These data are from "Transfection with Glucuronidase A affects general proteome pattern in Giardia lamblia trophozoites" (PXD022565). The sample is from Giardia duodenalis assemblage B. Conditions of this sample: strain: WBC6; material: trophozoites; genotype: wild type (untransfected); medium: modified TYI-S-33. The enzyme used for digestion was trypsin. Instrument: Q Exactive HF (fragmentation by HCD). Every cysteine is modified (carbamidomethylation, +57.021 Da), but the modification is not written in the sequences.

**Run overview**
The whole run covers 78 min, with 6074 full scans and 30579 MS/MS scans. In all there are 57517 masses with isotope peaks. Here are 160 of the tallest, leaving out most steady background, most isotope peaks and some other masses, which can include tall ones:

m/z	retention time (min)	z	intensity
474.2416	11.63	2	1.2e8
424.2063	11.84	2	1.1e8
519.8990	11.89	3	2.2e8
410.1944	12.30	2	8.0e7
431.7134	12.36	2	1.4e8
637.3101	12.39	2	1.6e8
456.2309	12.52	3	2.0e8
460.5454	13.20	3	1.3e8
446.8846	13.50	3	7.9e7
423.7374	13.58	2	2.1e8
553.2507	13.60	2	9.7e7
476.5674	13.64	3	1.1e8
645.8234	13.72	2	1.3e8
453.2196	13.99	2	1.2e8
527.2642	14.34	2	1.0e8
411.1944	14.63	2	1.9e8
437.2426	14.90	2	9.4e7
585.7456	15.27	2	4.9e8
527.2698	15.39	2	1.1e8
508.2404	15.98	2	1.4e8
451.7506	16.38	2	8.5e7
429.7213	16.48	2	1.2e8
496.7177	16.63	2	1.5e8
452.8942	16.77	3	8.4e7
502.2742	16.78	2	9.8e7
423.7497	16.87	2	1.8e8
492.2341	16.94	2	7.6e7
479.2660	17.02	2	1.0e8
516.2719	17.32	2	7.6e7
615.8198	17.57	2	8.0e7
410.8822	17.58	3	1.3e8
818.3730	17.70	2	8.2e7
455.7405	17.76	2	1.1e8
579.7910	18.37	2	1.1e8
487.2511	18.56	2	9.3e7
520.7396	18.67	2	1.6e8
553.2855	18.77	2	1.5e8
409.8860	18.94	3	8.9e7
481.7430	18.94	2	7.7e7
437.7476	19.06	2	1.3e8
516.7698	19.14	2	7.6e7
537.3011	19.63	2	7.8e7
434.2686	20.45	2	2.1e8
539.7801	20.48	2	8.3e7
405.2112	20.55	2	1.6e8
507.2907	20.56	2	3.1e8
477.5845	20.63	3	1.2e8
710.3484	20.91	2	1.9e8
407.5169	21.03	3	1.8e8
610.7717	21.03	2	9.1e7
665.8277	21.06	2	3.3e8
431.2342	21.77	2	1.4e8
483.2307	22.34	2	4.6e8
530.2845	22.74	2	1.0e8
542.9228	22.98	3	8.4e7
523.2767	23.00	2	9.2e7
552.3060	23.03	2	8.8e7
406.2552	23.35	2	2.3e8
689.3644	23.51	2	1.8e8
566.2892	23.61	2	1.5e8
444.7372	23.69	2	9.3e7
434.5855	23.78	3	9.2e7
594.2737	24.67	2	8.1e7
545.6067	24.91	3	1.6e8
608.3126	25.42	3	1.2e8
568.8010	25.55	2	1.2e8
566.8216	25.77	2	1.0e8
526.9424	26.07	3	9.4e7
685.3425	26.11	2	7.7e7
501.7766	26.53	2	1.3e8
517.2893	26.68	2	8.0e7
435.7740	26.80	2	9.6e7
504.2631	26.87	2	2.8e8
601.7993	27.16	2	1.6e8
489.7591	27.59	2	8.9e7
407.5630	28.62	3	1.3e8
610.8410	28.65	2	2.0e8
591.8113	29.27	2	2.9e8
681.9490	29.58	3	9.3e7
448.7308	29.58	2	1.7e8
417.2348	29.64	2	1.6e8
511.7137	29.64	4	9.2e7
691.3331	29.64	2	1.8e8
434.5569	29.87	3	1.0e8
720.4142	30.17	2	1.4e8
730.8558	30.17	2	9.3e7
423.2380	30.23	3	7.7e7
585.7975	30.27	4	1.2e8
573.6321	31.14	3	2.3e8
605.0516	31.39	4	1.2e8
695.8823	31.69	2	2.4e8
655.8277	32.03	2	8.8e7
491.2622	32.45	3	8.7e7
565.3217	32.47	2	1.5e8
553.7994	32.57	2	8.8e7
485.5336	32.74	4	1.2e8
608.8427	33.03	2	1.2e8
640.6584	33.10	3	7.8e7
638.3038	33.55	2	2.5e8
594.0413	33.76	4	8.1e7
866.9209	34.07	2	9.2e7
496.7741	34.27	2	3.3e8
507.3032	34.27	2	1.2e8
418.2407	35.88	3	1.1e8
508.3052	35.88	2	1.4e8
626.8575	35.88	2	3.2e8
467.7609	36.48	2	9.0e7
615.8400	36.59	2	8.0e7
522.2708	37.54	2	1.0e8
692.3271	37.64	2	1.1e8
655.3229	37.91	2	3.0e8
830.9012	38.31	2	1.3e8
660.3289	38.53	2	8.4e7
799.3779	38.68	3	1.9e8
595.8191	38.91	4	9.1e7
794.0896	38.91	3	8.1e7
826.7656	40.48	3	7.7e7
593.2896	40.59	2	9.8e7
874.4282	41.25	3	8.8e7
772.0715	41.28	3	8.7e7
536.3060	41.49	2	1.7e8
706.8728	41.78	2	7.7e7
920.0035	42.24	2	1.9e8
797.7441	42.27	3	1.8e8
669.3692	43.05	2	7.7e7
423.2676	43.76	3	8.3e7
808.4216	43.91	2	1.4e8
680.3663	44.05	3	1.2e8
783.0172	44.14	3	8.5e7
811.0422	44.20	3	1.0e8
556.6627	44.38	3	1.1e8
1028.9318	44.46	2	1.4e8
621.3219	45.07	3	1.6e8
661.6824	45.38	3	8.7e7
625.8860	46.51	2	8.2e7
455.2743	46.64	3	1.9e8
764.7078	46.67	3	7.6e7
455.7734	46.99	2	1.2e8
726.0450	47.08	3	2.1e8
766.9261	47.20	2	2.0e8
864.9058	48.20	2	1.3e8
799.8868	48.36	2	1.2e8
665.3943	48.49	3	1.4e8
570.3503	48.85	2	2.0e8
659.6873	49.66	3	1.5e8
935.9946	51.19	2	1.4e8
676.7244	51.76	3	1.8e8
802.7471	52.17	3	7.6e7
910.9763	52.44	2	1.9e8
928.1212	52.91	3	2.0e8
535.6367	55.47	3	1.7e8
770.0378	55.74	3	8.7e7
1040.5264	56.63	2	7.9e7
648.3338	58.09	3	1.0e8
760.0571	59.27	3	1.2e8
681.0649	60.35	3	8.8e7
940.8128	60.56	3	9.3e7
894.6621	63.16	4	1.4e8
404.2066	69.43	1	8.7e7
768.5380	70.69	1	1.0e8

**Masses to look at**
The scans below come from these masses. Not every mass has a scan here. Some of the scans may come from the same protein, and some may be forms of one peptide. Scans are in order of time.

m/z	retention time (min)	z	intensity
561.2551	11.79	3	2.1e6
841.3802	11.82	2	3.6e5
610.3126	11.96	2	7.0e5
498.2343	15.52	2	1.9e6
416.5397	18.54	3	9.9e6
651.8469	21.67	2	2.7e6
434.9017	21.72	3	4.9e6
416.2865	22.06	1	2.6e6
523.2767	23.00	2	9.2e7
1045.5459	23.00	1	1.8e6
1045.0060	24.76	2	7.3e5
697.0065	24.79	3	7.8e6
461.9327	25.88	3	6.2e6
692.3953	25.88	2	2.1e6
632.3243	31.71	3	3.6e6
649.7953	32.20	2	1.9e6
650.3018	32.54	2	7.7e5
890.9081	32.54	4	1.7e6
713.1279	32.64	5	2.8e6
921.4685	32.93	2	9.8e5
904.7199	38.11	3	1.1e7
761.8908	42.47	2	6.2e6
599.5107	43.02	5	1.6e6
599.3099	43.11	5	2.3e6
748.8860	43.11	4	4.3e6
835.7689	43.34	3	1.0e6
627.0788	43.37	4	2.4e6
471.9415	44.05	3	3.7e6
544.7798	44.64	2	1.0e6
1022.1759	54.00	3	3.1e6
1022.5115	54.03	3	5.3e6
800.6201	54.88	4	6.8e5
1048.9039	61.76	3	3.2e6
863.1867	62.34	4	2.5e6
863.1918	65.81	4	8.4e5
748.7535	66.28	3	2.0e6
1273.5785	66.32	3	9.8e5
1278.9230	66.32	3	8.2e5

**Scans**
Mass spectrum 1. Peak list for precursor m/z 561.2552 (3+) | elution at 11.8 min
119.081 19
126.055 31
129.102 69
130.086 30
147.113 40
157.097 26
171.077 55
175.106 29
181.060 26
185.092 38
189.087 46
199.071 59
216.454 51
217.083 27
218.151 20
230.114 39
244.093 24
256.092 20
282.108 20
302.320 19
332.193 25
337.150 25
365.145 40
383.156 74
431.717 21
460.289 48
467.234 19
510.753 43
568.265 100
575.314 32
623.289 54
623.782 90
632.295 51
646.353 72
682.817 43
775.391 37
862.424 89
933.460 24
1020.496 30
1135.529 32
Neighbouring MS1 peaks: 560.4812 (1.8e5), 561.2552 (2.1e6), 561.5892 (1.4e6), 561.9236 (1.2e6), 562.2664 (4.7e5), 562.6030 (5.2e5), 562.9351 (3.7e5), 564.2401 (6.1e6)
Ranked matches:
1. ESTTQDSASEADKNAK (prob. 99%)
Matched peaks: 129.102 y1-H2O; 130.086 y1-NH3; 147.113 y1; 189.087 a2; 199.071 b2-H2O; 217.083 b2; 218.151 y2; 230.114 TQ internal; 244.093 QD internal; 332.193 y3; 431.717 y8 2+; 460.289 y4; 467.234 y9 2+; 510.753 y10 2+; 568.265 y11 2+; 575.314 y5; 623.289 y12-H2O 2+; 623.782 y12-NH3 2+; 632.295 y12 2+; 646.353 y6; 682.817 y13 2+; 775.391 y7; 862.424 y8; 933.460 y9; 1020.496 y10; 1135.529 y11

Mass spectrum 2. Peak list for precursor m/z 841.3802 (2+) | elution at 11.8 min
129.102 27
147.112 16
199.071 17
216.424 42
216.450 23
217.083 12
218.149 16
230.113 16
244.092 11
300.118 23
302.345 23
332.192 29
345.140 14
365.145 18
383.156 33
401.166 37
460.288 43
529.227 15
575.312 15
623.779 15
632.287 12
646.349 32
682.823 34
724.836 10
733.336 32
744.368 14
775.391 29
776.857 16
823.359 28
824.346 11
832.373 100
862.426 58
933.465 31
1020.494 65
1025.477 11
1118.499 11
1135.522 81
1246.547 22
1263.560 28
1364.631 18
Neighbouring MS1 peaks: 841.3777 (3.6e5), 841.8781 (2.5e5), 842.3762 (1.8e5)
Same neutral mass as scan 1, at another charge and at about the same time. Recurring here: that scan's y6, y7, y8, y9, y10, y11, y12 2+ and y13 2+.
Ranked matches:
1. ESTTQDSASEADKNAK (prob. 99%)
Matched peaks: 129.102 y1-H2O; 147.112 y1; 199.071 b2-H2O; 217.083 b2; 218.149 y2; 230.113 TQ internal; 244.092 QD internal; 300.118 b3-H2O; 332.192 y3; 345.140 TQD internal; 401.166 b4-H2O; 460.288 y4; 529.227 b5-H2O; 575.312 y5; 623.779 y12-NH3 2+; 632.287 y12 2+; 646.349 y6; 682.823 y13 2+; 724.836 y14-NH3 2+; 733.336 y14 2+; 775.391 y7; 776.857 y15 2+; 832.373 parent-H2O 2+; 862.426 y8; 933.465 y9; 1020.494 y10; 1118.499 y11-NH3; 1135.522 y11; 1246.547 y12-NH3; 1263.560 y12; 1364.631 y13

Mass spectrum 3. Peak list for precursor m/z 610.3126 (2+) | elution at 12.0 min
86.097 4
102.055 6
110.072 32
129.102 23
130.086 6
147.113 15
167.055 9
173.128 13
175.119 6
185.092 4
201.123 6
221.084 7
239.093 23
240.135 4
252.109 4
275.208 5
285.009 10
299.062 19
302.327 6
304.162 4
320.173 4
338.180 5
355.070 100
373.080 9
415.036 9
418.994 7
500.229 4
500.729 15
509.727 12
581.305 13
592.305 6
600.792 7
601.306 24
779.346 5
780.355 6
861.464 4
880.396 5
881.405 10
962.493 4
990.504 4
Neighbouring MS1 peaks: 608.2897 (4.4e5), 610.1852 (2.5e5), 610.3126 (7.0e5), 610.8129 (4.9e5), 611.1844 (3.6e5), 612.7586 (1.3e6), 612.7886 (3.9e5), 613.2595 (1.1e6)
Ranked matches:
1. QTESEEQIKK (prob. 90%)
Matched peaks: 86.097 immonium L/I; 102.055 immonium E; 129.102 y1-H2O; 130.086 y1-NH3; 147.113 y1; 275.208 y2; 601.306 parent-H2O 2+; 861.464 y7; 990.504 y8

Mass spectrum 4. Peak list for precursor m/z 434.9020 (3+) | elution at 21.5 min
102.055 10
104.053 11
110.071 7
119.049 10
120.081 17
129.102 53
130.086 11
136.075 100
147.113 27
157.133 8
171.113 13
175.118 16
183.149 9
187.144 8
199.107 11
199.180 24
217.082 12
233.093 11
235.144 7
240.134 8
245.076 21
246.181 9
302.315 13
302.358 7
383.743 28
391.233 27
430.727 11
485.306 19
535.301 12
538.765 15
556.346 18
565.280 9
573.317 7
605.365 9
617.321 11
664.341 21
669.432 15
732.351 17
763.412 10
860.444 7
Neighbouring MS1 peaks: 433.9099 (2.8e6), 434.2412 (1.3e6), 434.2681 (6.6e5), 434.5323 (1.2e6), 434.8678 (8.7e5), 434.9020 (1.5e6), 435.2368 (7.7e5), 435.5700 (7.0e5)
Ranked matches:
1. ILSEKDAELER (prob. 99%)
Matched peaks: 102.055 immonium E; 175.118 y1; 199.180 a2; 430.727 y7 2+; 538.765 y9 2+; 617.321 y5; 732.351 y6; 860.444 y7

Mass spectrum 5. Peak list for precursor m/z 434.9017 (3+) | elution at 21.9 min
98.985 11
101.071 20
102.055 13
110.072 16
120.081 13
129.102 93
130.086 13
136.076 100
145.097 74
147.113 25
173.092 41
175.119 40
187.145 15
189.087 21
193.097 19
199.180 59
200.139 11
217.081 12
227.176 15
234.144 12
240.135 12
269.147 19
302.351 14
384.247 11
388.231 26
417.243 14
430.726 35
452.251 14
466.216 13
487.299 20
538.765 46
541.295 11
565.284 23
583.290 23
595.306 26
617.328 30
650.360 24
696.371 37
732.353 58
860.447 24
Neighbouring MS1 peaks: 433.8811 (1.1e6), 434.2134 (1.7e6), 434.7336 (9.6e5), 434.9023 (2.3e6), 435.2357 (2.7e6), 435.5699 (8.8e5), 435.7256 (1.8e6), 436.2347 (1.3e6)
The same precursor as scan 4 and at about the same time. Recurring here: that scan's y1, y5, y6, y7, y7 2+ and y9 2+.
Ranked matches:
1. ILSEKDAELER (prob. 99%)
Matched peaks: 102.055 immonium E; 175.119 y1; 199.180 a2; 227.176 b2; 417.243 y3; 430.726 y7 2+; 538.765 y9 2+; 595.306 y10 2+; 617.328 y5; 732.353 y6; 860.447 y7

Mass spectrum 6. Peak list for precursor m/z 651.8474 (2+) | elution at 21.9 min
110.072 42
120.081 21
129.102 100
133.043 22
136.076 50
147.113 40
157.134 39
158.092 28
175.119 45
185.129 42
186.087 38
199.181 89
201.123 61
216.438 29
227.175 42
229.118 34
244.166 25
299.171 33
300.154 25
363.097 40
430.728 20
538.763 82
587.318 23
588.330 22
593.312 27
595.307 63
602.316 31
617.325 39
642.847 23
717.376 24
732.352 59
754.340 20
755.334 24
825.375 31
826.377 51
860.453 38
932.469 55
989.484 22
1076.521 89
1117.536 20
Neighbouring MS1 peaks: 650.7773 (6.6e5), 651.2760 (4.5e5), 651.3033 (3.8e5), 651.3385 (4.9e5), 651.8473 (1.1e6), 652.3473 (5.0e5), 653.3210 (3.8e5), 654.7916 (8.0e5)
The same neutral mass as scan 5, at another charge and at about the same time. Shared peaks include that scan's b2, y1, y5, y6, y7, y7 2+, y9 2+ and y10 2+.
Ranked matches:
1. ILSEKDAELER (prob. 99%)
Matched peaks: 158.092 y1-NH3; 175.119 y1; 199.181 a2; 227.175 b2; 430.728 y7 2+; 538.763 y9 2+; 595.307 y10 2+; 617.325 y5; 642.847 parent-H2O 2+; 732.352 y6; 860.453 y7; 989.484 y8; 1076.521 y9

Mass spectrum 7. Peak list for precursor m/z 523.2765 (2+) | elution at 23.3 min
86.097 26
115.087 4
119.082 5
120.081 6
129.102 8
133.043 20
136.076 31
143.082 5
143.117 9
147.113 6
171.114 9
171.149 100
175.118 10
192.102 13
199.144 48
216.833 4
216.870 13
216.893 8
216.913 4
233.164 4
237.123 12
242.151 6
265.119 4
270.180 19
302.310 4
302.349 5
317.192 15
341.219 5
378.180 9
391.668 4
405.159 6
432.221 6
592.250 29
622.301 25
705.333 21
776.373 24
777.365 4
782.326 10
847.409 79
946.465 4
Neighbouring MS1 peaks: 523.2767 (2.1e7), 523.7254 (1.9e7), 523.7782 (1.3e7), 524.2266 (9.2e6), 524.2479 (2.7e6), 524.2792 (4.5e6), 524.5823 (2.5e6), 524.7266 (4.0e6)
Ranked matches:
1. VVAALCDAAR (prob. 99%)
Matched peaks: 86.097 immonium L/I; 115.087 AA-CO internal; 133.043 immonium C(cam); 143.082 AA internal; 143.117 VA-CO internal; 171.114 VA internal; 171.149 a2; 175.118 y1; 199.144 b2; 242.151 VAA internal; 270.180 b3; 317.192 y3; 341.219 b4; 432.221 y4; 592.250 y5; 705.333 y6; 776.373 y7; 847.409 y8; 946.465 y9

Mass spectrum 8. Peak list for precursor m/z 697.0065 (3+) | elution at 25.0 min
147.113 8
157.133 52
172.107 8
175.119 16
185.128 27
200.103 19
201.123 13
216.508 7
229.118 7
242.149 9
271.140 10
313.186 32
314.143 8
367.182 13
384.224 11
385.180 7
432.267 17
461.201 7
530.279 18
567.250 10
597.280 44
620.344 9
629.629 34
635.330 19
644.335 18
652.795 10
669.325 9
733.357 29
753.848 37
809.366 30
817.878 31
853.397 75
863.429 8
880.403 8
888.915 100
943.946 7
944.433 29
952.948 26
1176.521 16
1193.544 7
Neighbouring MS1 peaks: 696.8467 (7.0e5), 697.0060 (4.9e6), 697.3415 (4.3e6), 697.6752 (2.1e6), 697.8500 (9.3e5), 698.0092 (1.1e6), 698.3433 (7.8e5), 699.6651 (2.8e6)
Ranked matches:
1. ALQAAQNAQPFTDGEDTRR (prob. 99%)
Matched peaks: 157.133 a2; 172.107 QA-CO internal; 175.119 y1; 185.128 b2; 200.103 QA internal; 242.149 LQ internal; 271.140 QAA internal; 313.186 b3; 314.143 AQN internal; 367.182 y6 2+; 384.224 b4; 385.180 AAQN internal; 432.267 y3; 461.201 PFTD internal; 597.280 y10 2+; 652.795 y11-NH3 2+; 733.357 y6; 753.848 y13 2+; 809.366 y14-NH3 2+; 817.878 y14 2+; 853.397 y15 2+; 880.403 y16-NH3 2+; 888.915 y16 2+; 943.946 y17-H2O 2+; 944.433 y17-NH3 2+; 952.948 y17 2+; 1176.521 y10-NH3; 1193.544 y10

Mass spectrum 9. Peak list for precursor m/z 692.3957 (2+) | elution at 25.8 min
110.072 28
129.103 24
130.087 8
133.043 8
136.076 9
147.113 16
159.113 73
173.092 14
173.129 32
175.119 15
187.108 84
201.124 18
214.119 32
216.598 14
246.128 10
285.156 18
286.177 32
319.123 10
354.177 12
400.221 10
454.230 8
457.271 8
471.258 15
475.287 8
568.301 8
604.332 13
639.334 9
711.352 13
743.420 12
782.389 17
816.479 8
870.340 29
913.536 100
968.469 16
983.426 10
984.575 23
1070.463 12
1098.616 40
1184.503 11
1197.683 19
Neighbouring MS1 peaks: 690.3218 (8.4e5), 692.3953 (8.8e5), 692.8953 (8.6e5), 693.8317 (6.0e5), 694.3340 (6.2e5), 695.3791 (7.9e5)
Ranked matches:
1. SVVNAPLVEEAKK (prob. 99%)
Matched peaks: 129.103 y1-H2O; 130.087 y1-NH3; 147.113 y1; 159.113 a2; 187.108 b2; 214.119 VN internal; 285.156 VNA internal; 286.177 b3; 400.221 b4; 454.230 b5-NH3; 457.271 y8 2+; 471.258 b5; 475.287 y4; 568.301 PLVEE internal; 604.332 y5; 639.334 PLVEEA internal; 816.479 y7; 913.536 y8; 984.575 y9; 1098.616 y10; 1197.683 y11

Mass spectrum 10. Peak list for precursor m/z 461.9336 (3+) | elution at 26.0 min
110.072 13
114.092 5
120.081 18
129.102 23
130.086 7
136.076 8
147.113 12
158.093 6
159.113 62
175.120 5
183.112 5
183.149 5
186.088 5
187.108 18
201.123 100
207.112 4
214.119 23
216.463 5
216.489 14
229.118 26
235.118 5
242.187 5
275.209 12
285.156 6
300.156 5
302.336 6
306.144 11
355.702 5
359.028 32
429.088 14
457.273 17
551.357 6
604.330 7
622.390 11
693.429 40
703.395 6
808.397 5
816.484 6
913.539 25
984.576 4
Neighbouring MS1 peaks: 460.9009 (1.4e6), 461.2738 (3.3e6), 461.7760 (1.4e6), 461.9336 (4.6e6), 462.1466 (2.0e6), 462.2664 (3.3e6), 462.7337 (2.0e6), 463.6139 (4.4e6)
The same neutral mass as scan 9, in a different charge state and at about the same time. The peaks in common include that scan's b2, y1, y5, y7, y8, y8 2+ and y9.
Ranked matches:
1. SVVNAPLVEEAKK (prob. 99%)
Matched peaks: 129.102 y1-H2O; 130.086 y1-NH3; 147.113 y1; 159.113 a2; 187.108 b2; 275.209 y2; 285.156 VNA internal; 457.273 y8 2+; 604.330 y5; 703.395 y6; 816.484 y7; 913.539 y8; 984.576 y9
Probably mixed in: DIAAYIKK, charge 2, m/z 461.27; its peaks: 229.118 b2; 300.156 b3; 551.357 y4; 622.390 y5; 693.429 y6

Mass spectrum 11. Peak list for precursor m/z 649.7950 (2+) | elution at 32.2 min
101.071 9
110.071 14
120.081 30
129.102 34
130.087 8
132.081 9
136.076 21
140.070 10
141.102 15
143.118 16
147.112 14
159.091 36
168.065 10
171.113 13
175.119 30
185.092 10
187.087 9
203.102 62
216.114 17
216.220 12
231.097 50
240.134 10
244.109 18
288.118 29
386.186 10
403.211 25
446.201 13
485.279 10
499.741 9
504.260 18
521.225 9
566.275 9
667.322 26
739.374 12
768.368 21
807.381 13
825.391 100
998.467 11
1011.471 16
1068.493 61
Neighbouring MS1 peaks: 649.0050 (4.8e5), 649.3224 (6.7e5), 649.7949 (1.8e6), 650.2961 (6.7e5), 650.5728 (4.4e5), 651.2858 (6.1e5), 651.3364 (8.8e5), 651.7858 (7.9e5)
Ranked matches:
1. TEGWGTYTPMR (prob. 99%)
Matched peaks: 136.076 immonium Y; 159.091 immonium W; 175.119 y1; 203.102 a2; 216.114 GW-CO internal; 231.097 b2; 244.109 GW internal; 288.118 b3; 386.186 y3-NH3; 403.211 y3; 504.260 y4; 667.322 y5; 768.368 y6; 807.381 y7-H2O; 825.391 y7; 1011.471 y8; 1068.493 y9

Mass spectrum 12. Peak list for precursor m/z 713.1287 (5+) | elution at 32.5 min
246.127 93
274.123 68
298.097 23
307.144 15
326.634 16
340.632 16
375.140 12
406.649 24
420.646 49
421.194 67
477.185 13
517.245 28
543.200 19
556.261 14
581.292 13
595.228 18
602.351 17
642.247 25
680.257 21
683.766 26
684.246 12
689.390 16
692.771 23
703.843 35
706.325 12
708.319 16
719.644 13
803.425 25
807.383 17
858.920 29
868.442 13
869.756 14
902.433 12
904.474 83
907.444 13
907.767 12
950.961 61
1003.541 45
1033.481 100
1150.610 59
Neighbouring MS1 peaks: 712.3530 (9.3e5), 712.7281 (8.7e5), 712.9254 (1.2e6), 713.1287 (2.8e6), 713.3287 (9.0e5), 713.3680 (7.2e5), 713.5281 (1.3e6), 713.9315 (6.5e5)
Ranked matches:
1. HCSTGHCIGTGDTFKPSPTDLEKPEVLCQCK as its M+2 isotope (prob. 99%)
Matched peaks: 246.127 CI-CO internal; 274.123 CI internal; 298.097 b2; 307.144 y2; 340.632 b6 2+; 420.646 b7 2+; 477.185 b8 2+; 517.245 y8 2+; 543.200 b5; 556.261 PTDLE internal; 581.292 y9 2+; 595.228 y4; 642.247 b12 2+; 680.257 b6; 683.766 b13-H2O 2+; 692.771 b13 2+; 708.319 y5; 719.644 b20 3+; 807.383 y6; 858.920 y14 2+; 869.756 y23 3+; 902.433 y15 2+; 907.444 y24 3+; 950.961 y16 2+; 1033.481 y8

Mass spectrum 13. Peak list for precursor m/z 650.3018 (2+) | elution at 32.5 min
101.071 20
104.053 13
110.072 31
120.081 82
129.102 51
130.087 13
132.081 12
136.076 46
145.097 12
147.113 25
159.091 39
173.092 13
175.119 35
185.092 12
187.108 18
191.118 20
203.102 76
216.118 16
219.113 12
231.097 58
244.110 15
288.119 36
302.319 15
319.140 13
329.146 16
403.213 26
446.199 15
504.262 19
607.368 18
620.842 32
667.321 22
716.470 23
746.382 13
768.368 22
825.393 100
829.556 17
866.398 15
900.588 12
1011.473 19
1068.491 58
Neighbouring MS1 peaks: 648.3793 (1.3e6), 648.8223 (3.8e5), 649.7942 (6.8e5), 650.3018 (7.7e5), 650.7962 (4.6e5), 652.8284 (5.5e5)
Ranked matches:
1. TEGWGTYTPMR as its M+1 isotope (prob. 90%)
Matched peaks: 104.053 immonium M; 136.076 immonium Y; 159.091 immonium W; 175.119 y1; 203.102 a2; 231.097 b2; 244.110 GW internal; 288.119 b3; 403.213 y3; 504.262 y4; 667.321 y5; 768.368 y6; 825.393 y7; 1011.473 y8; 1068.491 y9

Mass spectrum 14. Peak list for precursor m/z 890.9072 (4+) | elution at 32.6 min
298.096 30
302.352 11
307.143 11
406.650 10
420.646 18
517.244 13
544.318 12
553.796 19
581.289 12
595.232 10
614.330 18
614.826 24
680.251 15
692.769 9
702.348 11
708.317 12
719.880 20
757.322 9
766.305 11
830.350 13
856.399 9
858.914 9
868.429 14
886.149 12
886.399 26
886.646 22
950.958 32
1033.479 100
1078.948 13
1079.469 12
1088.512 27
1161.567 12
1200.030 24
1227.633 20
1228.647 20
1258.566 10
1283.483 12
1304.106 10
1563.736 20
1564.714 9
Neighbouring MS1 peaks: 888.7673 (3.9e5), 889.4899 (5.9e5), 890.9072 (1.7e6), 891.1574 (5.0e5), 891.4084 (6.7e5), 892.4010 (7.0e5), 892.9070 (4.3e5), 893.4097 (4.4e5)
Ranked matches:
1. HCSTGHCIGTGDTFKPSPTDLEKPEVLCQCK as its M+1 isotope (prob. 99%)
Matched peaks: 298.096 b2; 307.143 y2; 420.646 b7 2+; 517.244 y8 2+; 581.289 y9 2+; 595.232 y4; 680.251 b6; 692.769 b13 2+; 702.348 y11 2+; 708.317 y5; 766.305 b14 2+; 830.350 b15 2+; 858.914 y14 2+; 886.149 parent-H2O 4+; 886.399 parent-NH3 4+; 886.646 parent-NH3 4+ isotope; 950.958 y16 2+; 1033.479 y8; 1078.948 b20 2+; 1161.567 y9; 1200.030 b22 2+; 1283.483 b12; 1304.106 y23 2+

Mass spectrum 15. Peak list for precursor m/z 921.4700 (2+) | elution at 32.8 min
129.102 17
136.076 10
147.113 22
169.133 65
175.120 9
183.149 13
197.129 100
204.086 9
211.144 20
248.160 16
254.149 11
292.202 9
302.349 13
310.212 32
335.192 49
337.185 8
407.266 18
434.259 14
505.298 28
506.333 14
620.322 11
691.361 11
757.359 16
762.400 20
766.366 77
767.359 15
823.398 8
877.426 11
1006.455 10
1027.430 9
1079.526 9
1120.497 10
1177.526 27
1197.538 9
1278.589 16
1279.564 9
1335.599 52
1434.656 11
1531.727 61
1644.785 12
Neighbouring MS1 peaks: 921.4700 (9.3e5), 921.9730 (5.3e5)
Ranked matches:
1. VPLPVGTGNEDAADAVSTK as its M+1 isotope (prob. 99%)
Matched peaks: 129.102 y1-H2O; 147.113 y1; 169.133 a2; 183.149 PL-CO internal; 197.129 b2; 211.144 PL internal; 248.160 y2; 254.149 PVG internal; 292.202 b3-H2O; 310.212 b3; 335.192 y3; 407.266 b4; 434.259 y4; 505.298 y5; 506.333 b5; 620.322 y6; 691.361 y7; 757.359 y16-H2O 2+; 762.400 y8; 766.366 y16 2+; 877.426 y9; 1006.455 y10; 1079.526 b11; 1120.497 y11; 1177.526 y12; 1278.589 y13; 1335.599 y14; 1434.656 y15; 1531.727 y16; 1644.785 y17

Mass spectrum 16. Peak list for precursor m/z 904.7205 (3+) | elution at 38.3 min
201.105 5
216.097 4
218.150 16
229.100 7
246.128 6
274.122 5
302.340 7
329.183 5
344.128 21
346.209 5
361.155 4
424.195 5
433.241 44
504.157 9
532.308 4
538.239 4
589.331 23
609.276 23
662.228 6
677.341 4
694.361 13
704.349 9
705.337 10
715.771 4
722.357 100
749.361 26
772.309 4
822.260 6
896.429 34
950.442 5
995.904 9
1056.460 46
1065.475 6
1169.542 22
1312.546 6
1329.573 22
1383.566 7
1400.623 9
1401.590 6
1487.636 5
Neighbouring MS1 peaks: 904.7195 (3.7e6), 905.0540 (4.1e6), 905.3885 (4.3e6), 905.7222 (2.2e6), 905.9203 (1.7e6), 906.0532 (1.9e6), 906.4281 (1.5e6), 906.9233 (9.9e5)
Ranked matches:
1. GGTAHNAIPMDCSACLCFCGVSQAK (prob. 99%)
Matched peaks: 201.105 PM-CO internal; 216.097 b3; 218.150 y2; 229.100 PM internal; 246.128 CL-CO internal; 274.122 CL internal; 329.183 y3-NH3; 344.128 PMD internal; 346.209 y3; 424.195 b5; 433.241 y4; 504.157 PMDC internal; 532.308 y5; 538.239 b6; 589.331 y6; 609.276 b7; 662.228 PMDCSA internal; 694.361 a8; 704.349 b8-H2O; 705.337 b8-NH3; 722.357 b8; 749.361 y7; 772.309 b15 2+; 896.429 y8; 950.442 b10; 995.904 y17 2+; 1056.460 y9; 1065.475 b11; 1169.542 y10; 1312.546 b13; 1329.573 y11; 1383.566 b14; 1400.623 y12; 1487.636 y13

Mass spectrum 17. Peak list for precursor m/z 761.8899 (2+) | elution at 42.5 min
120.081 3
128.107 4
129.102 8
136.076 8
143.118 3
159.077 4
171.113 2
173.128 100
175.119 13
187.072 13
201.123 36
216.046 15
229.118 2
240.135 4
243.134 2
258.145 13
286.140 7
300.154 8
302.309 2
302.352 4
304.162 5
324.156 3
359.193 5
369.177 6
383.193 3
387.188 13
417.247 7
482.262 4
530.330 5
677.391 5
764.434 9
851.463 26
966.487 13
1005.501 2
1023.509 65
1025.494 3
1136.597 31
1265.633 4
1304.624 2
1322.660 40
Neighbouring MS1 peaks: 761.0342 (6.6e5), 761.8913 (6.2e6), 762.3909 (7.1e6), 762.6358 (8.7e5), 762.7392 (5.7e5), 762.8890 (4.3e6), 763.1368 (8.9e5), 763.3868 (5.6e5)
Ranked matches:
1. TVGELGDSSFLLER (prob. 99%)
Matched peaks: 120.081 immonium F; 143.118 LG-CO internal; 159.077 GE-CO internal; 171.113 LG internal; 173.128 a2; 175.119 y1; 187.072 GE internal; 201.123 b2; 240.135 b3-H2O; 243.134 EL internal; 258.145 b3; 286.140 VGE internal; 300.154 GEL internal; 304.162 y2; 359.193 a4; 369.177 b4-H2O; 387.188 b4; 417.247 y3; 482.262 b5-H2O; 530.330 y4; 677.391 y5; 764.434 y6; 851.463 y7; 966.487 y8; 1005.501 y9-H2O; 1023.509 y9; 1136.597 y10; 1265.633 y11; 1322.660 y12

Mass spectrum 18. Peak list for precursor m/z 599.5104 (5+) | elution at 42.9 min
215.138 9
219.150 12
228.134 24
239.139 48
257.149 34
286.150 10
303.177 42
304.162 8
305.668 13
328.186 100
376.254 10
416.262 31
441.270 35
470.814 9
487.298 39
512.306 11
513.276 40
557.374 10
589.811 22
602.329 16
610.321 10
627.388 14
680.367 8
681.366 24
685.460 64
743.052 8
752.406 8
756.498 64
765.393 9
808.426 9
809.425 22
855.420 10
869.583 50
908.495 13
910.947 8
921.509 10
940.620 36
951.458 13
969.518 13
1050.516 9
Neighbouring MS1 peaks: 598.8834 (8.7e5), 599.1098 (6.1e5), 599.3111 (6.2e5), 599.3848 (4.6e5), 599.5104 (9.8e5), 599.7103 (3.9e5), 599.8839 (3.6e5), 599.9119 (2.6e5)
Ranked matches:
1. IRQDPAAGVFVQNLSHHAVADYDAIQR as its M+2 isotope (prob. 98%)
Matched peaks: 228.134 AGV internal; 286.150 y2-NH3; 303.177 y2; 305.668 b5 2+; 416.262 y3; 487.298 y4; 513.276 b4; 602.329 y5; 681.366 b6; 743.052 b21 3+; 752.406 b7; 765.393 y6; 809.425 b8; 855.420 y15 2+; 908.495 b9; 910.947 y16-NH3 2+; 951.458 y8; 1050.516 y9

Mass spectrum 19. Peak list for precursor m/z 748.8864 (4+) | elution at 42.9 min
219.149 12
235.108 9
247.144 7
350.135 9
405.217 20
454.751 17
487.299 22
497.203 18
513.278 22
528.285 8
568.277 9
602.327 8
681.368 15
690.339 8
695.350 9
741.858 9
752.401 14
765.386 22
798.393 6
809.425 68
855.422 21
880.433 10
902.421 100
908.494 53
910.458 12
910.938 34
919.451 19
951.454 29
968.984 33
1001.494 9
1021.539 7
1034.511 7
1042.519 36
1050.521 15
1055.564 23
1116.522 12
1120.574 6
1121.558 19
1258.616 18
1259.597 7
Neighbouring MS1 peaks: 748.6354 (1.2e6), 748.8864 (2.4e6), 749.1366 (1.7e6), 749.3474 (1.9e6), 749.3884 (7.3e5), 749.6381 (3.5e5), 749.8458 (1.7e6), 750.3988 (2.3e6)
Ranked matches:
1. IRQDPAAGVFVQNLSHHAVADYDAIQR as its M+1 isotope (prob. 99%)
Matched peaks: 219.149 VF-CO internal; 247.144 VF internal; 350.135 ADY internal; 405.217 b8 2+; 454.751 b9 2+; 487.299 y4; 513.278 b4; 528.285 b10 2+; 602.327 y5; 681.368 b6; 695.350 y18 3+; 741.858 y13 2+; 752.401 b7; 765.386 y6; 798.393 y14 2+; 809.425 b8; 855.422 y15 2+; 908.494 b9; 910.938 y16-NH3 2+; 919.451 y16 2+; 951.454 y8; 968.984 y17 2+; 1042.519 y18 2+; 1050.521 y9; 1055.564 b10; 1121.558 y10; 1258.616 y11

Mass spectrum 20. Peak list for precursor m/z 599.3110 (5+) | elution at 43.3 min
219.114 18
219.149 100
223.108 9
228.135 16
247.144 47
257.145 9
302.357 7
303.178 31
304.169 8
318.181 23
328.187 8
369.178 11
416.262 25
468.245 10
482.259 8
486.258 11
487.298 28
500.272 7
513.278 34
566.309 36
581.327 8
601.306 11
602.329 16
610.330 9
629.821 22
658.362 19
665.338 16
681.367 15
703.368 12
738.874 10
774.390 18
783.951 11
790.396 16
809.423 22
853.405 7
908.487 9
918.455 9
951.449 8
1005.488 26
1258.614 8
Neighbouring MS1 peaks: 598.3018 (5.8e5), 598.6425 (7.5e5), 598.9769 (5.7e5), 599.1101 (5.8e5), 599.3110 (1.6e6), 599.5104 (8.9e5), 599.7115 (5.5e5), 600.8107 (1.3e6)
Ranked matches:
1. IRQDPAAGVFVQNLSHHAVADYDAIQR as its M+1 isotope (prob. 90%)
Matched peaks: 228.135 AGV internal; 257.145 b4 2+; 303.178 y2; 416.262 y3; 487.298 y4; 513.278 b4; 602.329 y5; 610.330 b5; 681.367 b6; 809.423 b8; 908.487 b9; 951.449 y8; 1258.614 y11

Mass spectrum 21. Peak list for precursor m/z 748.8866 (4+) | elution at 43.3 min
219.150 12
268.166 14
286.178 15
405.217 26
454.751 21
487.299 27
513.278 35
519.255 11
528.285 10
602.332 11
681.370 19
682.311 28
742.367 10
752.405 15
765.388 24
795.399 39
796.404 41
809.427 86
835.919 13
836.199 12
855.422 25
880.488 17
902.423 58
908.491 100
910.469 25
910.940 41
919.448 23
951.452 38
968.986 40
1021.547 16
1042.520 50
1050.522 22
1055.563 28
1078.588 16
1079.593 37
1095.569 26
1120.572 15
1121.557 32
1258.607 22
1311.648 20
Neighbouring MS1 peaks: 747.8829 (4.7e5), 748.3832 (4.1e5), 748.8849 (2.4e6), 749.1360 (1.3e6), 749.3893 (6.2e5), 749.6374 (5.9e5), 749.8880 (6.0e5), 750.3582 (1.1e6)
Ranked matches:
1. IRQDPAAGVFVQNLSHHAVADYDAIQR as its M+1 isotope (prob. 99%)
Matched peaks: 405.217 b8 2+; 454.751 b9 2+; 487.299 y4; 513.278 b4; 528.285 b10 2+; 681.370 b6; 752.405 b7; 765.388 y6; 809.427 b8; 855.422 y15 2+; 908.491 b9; 910.940 y16-NH3 2+; 919.448 y16 2+; 951.452 y8; 968.986 y17 2+; 1042.520 y18 2+; 1050.522 y9; 1055.563 b10; 1120.572 y20 2+; 1121.557 y10; 1258.607 y11

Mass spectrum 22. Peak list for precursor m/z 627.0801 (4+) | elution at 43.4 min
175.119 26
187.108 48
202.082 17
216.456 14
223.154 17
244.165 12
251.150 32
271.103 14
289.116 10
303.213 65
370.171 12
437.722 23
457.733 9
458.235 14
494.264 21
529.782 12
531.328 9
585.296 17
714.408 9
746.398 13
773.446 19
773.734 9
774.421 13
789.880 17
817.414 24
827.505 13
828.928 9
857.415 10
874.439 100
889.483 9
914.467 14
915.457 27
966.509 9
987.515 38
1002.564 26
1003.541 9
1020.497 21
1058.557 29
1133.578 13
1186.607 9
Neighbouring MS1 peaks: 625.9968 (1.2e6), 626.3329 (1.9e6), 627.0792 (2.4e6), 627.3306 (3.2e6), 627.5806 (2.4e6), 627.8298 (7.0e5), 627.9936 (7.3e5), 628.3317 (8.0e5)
Ranked matches:
1. SVSNSVFKLDEIQALGGNDLDKR (prob. 99%)
Matched peaks: 175.119 y1; 187.108 b2; 202.082 SN internal; 271.103 SNS-H2O internal; 289.116 SNS internal; 303.213 y2; 370.171 b4-H2O; 437.722 y8 2+; 494.264 y9 2+; 529.782 y10 2+; 531.328 y4; 585.296 y11-NH3 2+; 773.734 y21 3+; 817.414 y7; 828.928 y15 2+; 857.415 y8-NH3; 874.439 y8; 966.509 y17 2+; 987.515 y9; 1058.557 y10; 1186.607 y11

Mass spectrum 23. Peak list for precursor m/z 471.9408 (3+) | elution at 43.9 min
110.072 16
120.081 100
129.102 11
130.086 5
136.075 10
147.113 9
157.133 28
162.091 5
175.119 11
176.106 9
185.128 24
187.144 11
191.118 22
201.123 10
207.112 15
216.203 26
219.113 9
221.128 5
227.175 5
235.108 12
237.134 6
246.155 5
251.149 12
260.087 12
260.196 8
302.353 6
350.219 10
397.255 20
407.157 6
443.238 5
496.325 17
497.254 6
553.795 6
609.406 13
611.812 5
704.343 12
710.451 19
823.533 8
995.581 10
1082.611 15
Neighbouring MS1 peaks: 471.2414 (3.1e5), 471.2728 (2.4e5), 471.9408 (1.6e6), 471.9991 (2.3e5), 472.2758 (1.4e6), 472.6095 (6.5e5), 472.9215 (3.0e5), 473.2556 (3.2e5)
Ranked matches:
1. IAFSGDLTLVHLK (prob. 99%)
Matched peaks: 110.072 immonium H; 120.081 immonium F; 129.102 y1-H2O; 130.086 y1-NH3; 147.113 y1; 157.133 a2; 185.128 b2; 191.118 AF-CO internal; 207.112 FS-CO internal; 219.113 AF internal; 235.108 FS internal; 237.134 VH internal; 251.149 HL internal; 260.087 SGD internal; 260.196 y2; 350.219 LVH internal; 397.255 y3; 407.157 FSGD internal; 496.325 y4; 609.406 y5; 710.451 y6; 823.533 y7; 995.581 y9; 1082.611 y10

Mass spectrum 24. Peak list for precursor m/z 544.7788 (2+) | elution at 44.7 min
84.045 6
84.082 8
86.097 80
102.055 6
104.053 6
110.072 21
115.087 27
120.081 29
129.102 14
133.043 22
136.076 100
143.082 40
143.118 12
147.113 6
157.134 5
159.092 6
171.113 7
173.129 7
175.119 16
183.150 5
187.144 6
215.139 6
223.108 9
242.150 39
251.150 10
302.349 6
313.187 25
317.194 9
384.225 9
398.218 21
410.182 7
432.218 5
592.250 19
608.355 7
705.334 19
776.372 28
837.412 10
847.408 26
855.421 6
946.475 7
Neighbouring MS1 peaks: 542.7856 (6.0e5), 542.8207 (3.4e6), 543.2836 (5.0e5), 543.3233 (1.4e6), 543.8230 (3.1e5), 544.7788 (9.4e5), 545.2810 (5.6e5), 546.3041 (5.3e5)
Compared with scan 7, this peptide measures about 43.00 Da heavier. The peaks in common include that scan's y1, y3, y4, y5, y6, y7, y8 and y9. Moved by the same mass: that scan's b2 to 242.150, b3 to 313.187, b4 to 384.225.
Ranked matches:
1. (carb)-VVAALCDAAR (prob. 85%)
Matched peaks: 86.097 immonium L/I; 115.087 a1; 133.043 immonium C(cam); 143.082 b1; 143.118 VA-CO internal; 171.113 VA internal; 175.119 y1; 242.150 b2; 313.187 b3; 317.194 y3; 384.225 b4; 432.218 y4; 592.250 y5; 705.334 y6; 776.372 y7; 847.408 y8; 946.475 y9

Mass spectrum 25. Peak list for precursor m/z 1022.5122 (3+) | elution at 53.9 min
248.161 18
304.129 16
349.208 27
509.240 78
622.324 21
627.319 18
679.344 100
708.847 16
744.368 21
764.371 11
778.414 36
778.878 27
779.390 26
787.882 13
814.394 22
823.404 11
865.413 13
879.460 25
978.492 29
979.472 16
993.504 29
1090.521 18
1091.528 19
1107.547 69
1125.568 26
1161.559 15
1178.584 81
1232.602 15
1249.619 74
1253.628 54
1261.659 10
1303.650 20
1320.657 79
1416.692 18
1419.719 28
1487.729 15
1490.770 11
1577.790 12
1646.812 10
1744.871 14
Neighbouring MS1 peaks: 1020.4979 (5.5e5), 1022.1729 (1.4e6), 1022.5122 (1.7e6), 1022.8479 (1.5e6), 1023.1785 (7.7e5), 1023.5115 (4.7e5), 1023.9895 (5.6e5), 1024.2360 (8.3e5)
Ranked matches:
1. GVGDGVAHATLFGAYASAVAAANNTVGLCTTK as its M+1 isotope (prob. 99%)
Matched peaks: 248.161 y2; 349.208 y3; 509.240 y4; 622.324 y5; 627.319 b14 2+; 679.344 y6; 708.847 b15 2+; 744.368 b16 2+; 764.371 b9; 778.414 y7; 778.878 b17-H2O 2+; 787.882 b17 2+; 814.394 b18-H2O 2+; 823.404 b18 2+; 865.413 b10; 879.460 y8; 978.492 b11; 993.504 y9; 1090.521 y10-NH3; 1091.528 y10-NH3 isotope; 1107.547 y10; 1125.568 b12; 1161.559 y11-NH3; 1178.584 y11; 1232.602 y12-NH3; 1249.619 y12; 1253.628 b14; 1320.657 y13; 1416.692 b15; 1419.719 y14; 1487.729 b16; 1490.770 y15; 1577.790 y16; 1744.871 b19

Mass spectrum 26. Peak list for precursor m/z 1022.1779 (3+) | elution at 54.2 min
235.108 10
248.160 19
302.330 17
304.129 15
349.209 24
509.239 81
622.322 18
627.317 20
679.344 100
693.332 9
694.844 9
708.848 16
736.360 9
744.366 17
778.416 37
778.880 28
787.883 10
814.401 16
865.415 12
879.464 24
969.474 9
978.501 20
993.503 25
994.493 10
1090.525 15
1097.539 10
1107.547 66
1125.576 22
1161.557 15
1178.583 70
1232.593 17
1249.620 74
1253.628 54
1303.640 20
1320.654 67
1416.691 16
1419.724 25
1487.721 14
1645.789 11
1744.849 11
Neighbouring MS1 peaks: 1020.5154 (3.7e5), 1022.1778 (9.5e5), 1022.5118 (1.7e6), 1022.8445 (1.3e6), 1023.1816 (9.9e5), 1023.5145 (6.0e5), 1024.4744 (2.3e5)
Ranked matches:
1. GVGDGVAHATLFGAYASAVAAANNTVGLCTTK (prob. 99%)
Matched peaks: 235.108 AY internal; 248.160 y2; 349.209 y3; 509.239 y4; 622.322 y5; 627.317 b14 2+; 679.344 y6; 693.332 b8; 708.848 b15 2+; 744.366 b16 2+; 778.416 y7; 778.880 b17-H2O 2+; 787.883 b17 2+; 814.401 b18-H2O 2+; 865.415 b10; 879.464 y8; 978.501 b11; 993.503 y9; 1090.525 y10-NH3; 1107.547 y10; 1125.576 b12; 1161.557 y11-NH3; 1178.583 y11; 1232.593 y12-NH3; 1249.620 y12; 1253.628 b14; 1303.640 y13-NH3; 1320.654 y13; 1416.691 b15; 1419.724 y14; 1487.721 b16; 1645.789 b18

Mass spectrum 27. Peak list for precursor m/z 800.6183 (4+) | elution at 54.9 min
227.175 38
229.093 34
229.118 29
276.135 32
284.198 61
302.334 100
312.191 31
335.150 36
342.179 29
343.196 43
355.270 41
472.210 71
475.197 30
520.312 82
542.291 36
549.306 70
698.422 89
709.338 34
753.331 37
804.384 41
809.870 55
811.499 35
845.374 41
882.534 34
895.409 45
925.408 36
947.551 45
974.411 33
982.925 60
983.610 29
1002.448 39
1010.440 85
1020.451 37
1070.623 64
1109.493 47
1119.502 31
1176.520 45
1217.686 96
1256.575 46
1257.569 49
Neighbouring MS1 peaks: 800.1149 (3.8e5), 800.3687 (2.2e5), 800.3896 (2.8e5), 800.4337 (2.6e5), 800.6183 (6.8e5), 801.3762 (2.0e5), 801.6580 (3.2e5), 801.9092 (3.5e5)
Ranked matches:
1. TVNNLDFSEVIDCALNNTGFENEKHCR as its M+3 isotope (prob. 90%)
Matched peaks: 335.150 y2; 342.179 NNL internal; 472.210 y3; 542.291 b5; 753.331 y12 2+; 804.384 b7; 809.870 y13 2+; 925.408 y15 2+; 974.411 y16-NH3 2+; 982.925 y16 2+; 1002.448 b9-H2O; 1020.451 b9; 1119.502 y8; 1176.520 y9

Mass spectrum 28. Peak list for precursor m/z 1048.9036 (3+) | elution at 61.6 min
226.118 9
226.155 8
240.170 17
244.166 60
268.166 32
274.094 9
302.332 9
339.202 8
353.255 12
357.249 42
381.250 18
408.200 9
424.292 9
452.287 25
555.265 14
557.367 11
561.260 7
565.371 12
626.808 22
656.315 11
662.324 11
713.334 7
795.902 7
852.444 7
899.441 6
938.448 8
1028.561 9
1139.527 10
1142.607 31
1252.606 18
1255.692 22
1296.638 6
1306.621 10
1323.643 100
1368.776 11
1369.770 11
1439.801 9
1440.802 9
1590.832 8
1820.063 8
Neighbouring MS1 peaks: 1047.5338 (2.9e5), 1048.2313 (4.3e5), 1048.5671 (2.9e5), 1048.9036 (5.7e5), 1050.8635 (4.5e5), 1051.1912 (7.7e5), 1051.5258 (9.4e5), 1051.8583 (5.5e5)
Ranked matches:
1. HGNVFTGPQSNLAPGIIALINDQDITVLPK as its M+2 isotope (prob. 99%)
Matched peaks: 226.118 PQ internal; 226.155 y2-H2O; 244.166 y2; 268.166 PGI internal; 339.202 LAPG internal; 357.249 y3; 381.250 PGII internal; 408.200 b4; 452.287 PGIIA internal; 555.265 b5; 557.367 y5; 561.260 b11-H2O 2+; 565.371 PGIIAL internal; 626.808 b12 2+; 656.315 b6; 662.324 b13 2+; 713.334 b7; 795.902 b16 2+; 852.444 b17 2+; 938.448 b9; 1028.561 y9; 1139.527 b11; 1142.607 y10; 1252.606 b12; 1255.692 y11; 1306.621 b13-NH3; 1323.643 b13; 1368.776 y12; 1369.770 y12 isotope; 1439.801 y13; 1440.802 y13 isotope; 1820.063 y17

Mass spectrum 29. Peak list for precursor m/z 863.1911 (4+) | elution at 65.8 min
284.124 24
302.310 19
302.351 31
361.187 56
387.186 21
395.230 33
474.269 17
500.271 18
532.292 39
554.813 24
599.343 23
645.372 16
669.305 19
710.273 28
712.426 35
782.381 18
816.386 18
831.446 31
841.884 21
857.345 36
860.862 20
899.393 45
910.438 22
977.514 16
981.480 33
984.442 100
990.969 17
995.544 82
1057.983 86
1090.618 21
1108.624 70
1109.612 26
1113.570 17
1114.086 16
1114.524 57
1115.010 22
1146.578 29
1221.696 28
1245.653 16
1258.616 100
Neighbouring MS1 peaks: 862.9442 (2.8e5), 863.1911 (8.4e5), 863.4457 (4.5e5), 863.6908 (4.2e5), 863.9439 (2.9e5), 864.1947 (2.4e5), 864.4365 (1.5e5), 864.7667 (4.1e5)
Ranked matches:
1. ILGTDIVGPELLLFGLDDDGHPSQDWIHFTK as its M+1 isotope (prob. 90%)
Matched peaks: 284.124 GPE internal; 387.186 LGTD internal; 395.230 y3; 500.271 b5; 532.292 y4; 645.372 y5; 712.426 b7; 831.446 y6; 841.884 y14 2+; 899.393 y15 2+; 977.514 b10-H2O; 984.442 y17 2+; 995.544 b10; 1057.983 y18 2+; 1090.618 b11-H2O; 1108.624 b11; 1114.524 y19 2+; 1221.696 b12; 1258.616 y10

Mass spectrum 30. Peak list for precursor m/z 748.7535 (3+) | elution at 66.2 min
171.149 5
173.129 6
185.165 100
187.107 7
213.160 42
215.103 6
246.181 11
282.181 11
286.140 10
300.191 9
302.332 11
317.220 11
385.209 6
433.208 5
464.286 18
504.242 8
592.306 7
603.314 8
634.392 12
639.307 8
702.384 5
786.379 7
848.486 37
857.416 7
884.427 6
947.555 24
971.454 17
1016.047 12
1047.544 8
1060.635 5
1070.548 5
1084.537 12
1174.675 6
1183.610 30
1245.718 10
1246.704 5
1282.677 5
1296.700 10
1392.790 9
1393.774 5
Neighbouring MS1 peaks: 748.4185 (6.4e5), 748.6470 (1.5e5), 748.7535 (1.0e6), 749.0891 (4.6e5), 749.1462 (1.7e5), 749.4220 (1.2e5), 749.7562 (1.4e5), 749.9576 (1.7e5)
Ranked matches:
1. IVSLTAEHFANIVVDAVFAVK as its M+1 isotope (prob. 99%)
Matched peaks: 185.165 a2; 187.107 VS internal; 213.160 b2; 215.103 VD internal; 246.181 y2; 282.181 y5 2+; 286.140 VDA internal; 300.191 b3; 317.220 y3; 385.209 VVDA internal; 433.208 DAVF internal; 464.286 y4; 592.306 b11 2+; 634.392 y6; 848.486 y8; 947.555 y9; 1016.047 y19 2+; 1060.635 y10; 1174.675 y11; 1183.610 b11; 1245.718 y12; 1296.700 b12; 1392.790 y13

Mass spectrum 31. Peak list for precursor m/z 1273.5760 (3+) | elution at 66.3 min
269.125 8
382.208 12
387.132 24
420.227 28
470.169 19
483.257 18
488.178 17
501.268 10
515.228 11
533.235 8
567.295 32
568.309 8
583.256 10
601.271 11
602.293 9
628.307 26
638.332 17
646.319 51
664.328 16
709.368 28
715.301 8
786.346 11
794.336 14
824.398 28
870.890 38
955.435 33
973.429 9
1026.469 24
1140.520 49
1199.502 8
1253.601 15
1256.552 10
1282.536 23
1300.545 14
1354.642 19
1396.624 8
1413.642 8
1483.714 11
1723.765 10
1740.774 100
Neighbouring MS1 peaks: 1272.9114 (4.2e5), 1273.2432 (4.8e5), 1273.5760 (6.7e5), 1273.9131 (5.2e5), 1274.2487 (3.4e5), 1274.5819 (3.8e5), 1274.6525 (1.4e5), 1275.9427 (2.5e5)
Ranked matches:
1. GAGTLTYPETFGFDFSGN(deam)TLPCETINAMDAAFCIK as its M+1 isotope (prob. 50%)
2. GAGTLTYPETFGFDFSGNTLPCETINAMDAAFCIK as its M+2 isotope (prob. 35%)
Deamidation and a 13C precursor both add about 1 Da.
Matched peaks (top candidate): 269.125 b4-H2O; 382.208 b5-H2O; 387.132 PCE internal; 420.227 y3; 483.257 b6-H2O; 488.178 PCET internal; 501.268 b6; 567.295 y4; 638.332 y5; 646.319 b7-H2O; 664.328 b7; 709.368 y6; 824.398 y7; 870.890 y15 2+; 955.435 y8; 1026.469 y9; 1140.520 y10; 1253.601 y11; 1354.642 y12; 1740.774 y15

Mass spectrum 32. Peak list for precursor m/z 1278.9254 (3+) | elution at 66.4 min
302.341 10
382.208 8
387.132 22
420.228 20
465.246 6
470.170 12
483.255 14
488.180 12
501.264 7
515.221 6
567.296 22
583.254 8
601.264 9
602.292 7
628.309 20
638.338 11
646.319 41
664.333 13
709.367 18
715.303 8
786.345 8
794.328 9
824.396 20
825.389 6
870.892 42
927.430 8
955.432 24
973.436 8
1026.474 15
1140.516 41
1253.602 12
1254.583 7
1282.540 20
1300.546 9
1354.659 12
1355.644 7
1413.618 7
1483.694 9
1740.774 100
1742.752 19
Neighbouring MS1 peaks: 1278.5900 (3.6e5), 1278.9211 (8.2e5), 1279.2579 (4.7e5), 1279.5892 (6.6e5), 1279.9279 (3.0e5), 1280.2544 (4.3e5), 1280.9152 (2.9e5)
Ranked matches:
1. GAGTLTYP(ox)ETFGFDFSGNTLPCETINAMDAAFCIK as its M+2 isotope (prob. 90%)
Matched peaks: 382.208 b5-H2O; 387.132 PCE internal; 420.228 y3; 483.255 b6-H2O; 488.180 PCET internal; 501.264 b6; 567.296 y4; 601.264 PCETI internal; 638.338 y5; 646.319 b7-H2O; 664.333 b7; 709.367 y6; 715.303 PCETIN internal; 824.396 y7; 870.892 y15 2+; 927.430 y16 2+; 955.432 y8; 1026.474 y9; 1140.516 y10; 1253.602 y11; 1354.659 y12; 1413.618 y25 2+; 1483.694 y13; 1740.774 y15

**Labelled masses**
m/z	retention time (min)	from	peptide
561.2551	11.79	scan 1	ESTTQDSASEADKNAK
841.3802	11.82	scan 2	ESTTQDSASEADKNAK
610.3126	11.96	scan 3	QTESEEQIKK
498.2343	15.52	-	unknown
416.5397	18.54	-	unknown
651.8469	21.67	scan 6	ILSEKDAELER
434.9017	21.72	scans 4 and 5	ILSEKDAELER
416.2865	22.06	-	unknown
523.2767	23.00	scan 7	VVAALCDAAR
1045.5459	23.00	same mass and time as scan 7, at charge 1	VVAALCDAAR
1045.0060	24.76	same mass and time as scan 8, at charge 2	ALQAAQNAQPFTDGEDTRR
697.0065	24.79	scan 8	ALQAAQNAQPFTDGEDTRR
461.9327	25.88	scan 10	SVVNAPLVEEAKK
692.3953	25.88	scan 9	SVVNAPLVEEAKK
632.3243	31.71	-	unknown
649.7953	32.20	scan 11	TEGWGTYTPMR
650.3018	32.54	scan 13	TEGWGTYTPMR as its M+1 isotope
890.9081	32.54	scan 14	HCSTGHCIGTGDTFKPSPTDLEKPEVLCQCK as its M+1 isotope
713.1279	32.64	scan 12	HCSTGHCIGTGDTFKPSPTDLEKPEVLCQCK as its M+2 isotope
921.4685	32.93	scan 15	VPLPVGTGNEDAADAVSTK as its M+1 isotope
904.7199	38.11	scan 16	GGTAHNAIPMDCSACLCFCGVSQAK
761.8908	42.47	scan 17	TVGELGDSSFLLER
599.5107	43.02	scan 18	IRQDPAAGVFVQNLSHHAVADYDAIQR as its M+2 isotope
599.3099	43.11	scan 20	IRQDPAAGVFVQNLSHHAVADYDAIQR as its M+1 isotope
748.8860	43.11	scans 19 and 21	IRQDPAAGVFVQNLSHHAVADYDAIQR as its M+1 isotope
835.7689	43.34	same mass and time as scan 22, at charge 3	SVSNSVFKLDEIQALGGNDLDKR
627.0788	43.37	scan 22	SVSNSVFKLDEIQALGGNDLDKR
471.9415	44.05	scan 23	IAFSGDLTLVHLK
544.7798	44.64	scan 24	(carb)-VVAALCDAAR
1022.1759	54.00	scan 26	GVGDGVAHATLFGAYASAVAAANNTVGLCTTK
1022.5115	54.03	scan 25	GVGDGVAHATLFGAYASAVAAANNTVGLCTTK as its M+1 isotope
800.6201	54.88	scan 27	TVNNLDFSEVIDCALNNTGFENEKHCR as its M+3 isotope
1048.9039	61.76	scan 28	HGNVFTGPQSNLAPGIIALINDQDITVLPK as its M+2 isotope
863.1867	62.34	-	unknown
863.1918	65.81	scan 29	ILGTDIVGPELLLFGLDDDGHPSQDWIHFTK as its M+1 isotope
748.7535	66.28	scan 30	IVSLTAEHFANIVVDAVFAVK as its M+1 isotope
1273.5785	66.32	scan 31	GAGTLTYPETFGFDFSGN(deam)TLPCETINAMDAAFCIK as its M+1 isotope (uncertain)
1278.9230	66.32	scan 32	GAGTLTYP(ox)ETFGFDFSGNTLPCETINAMDAAFCIK as its M+2 isotope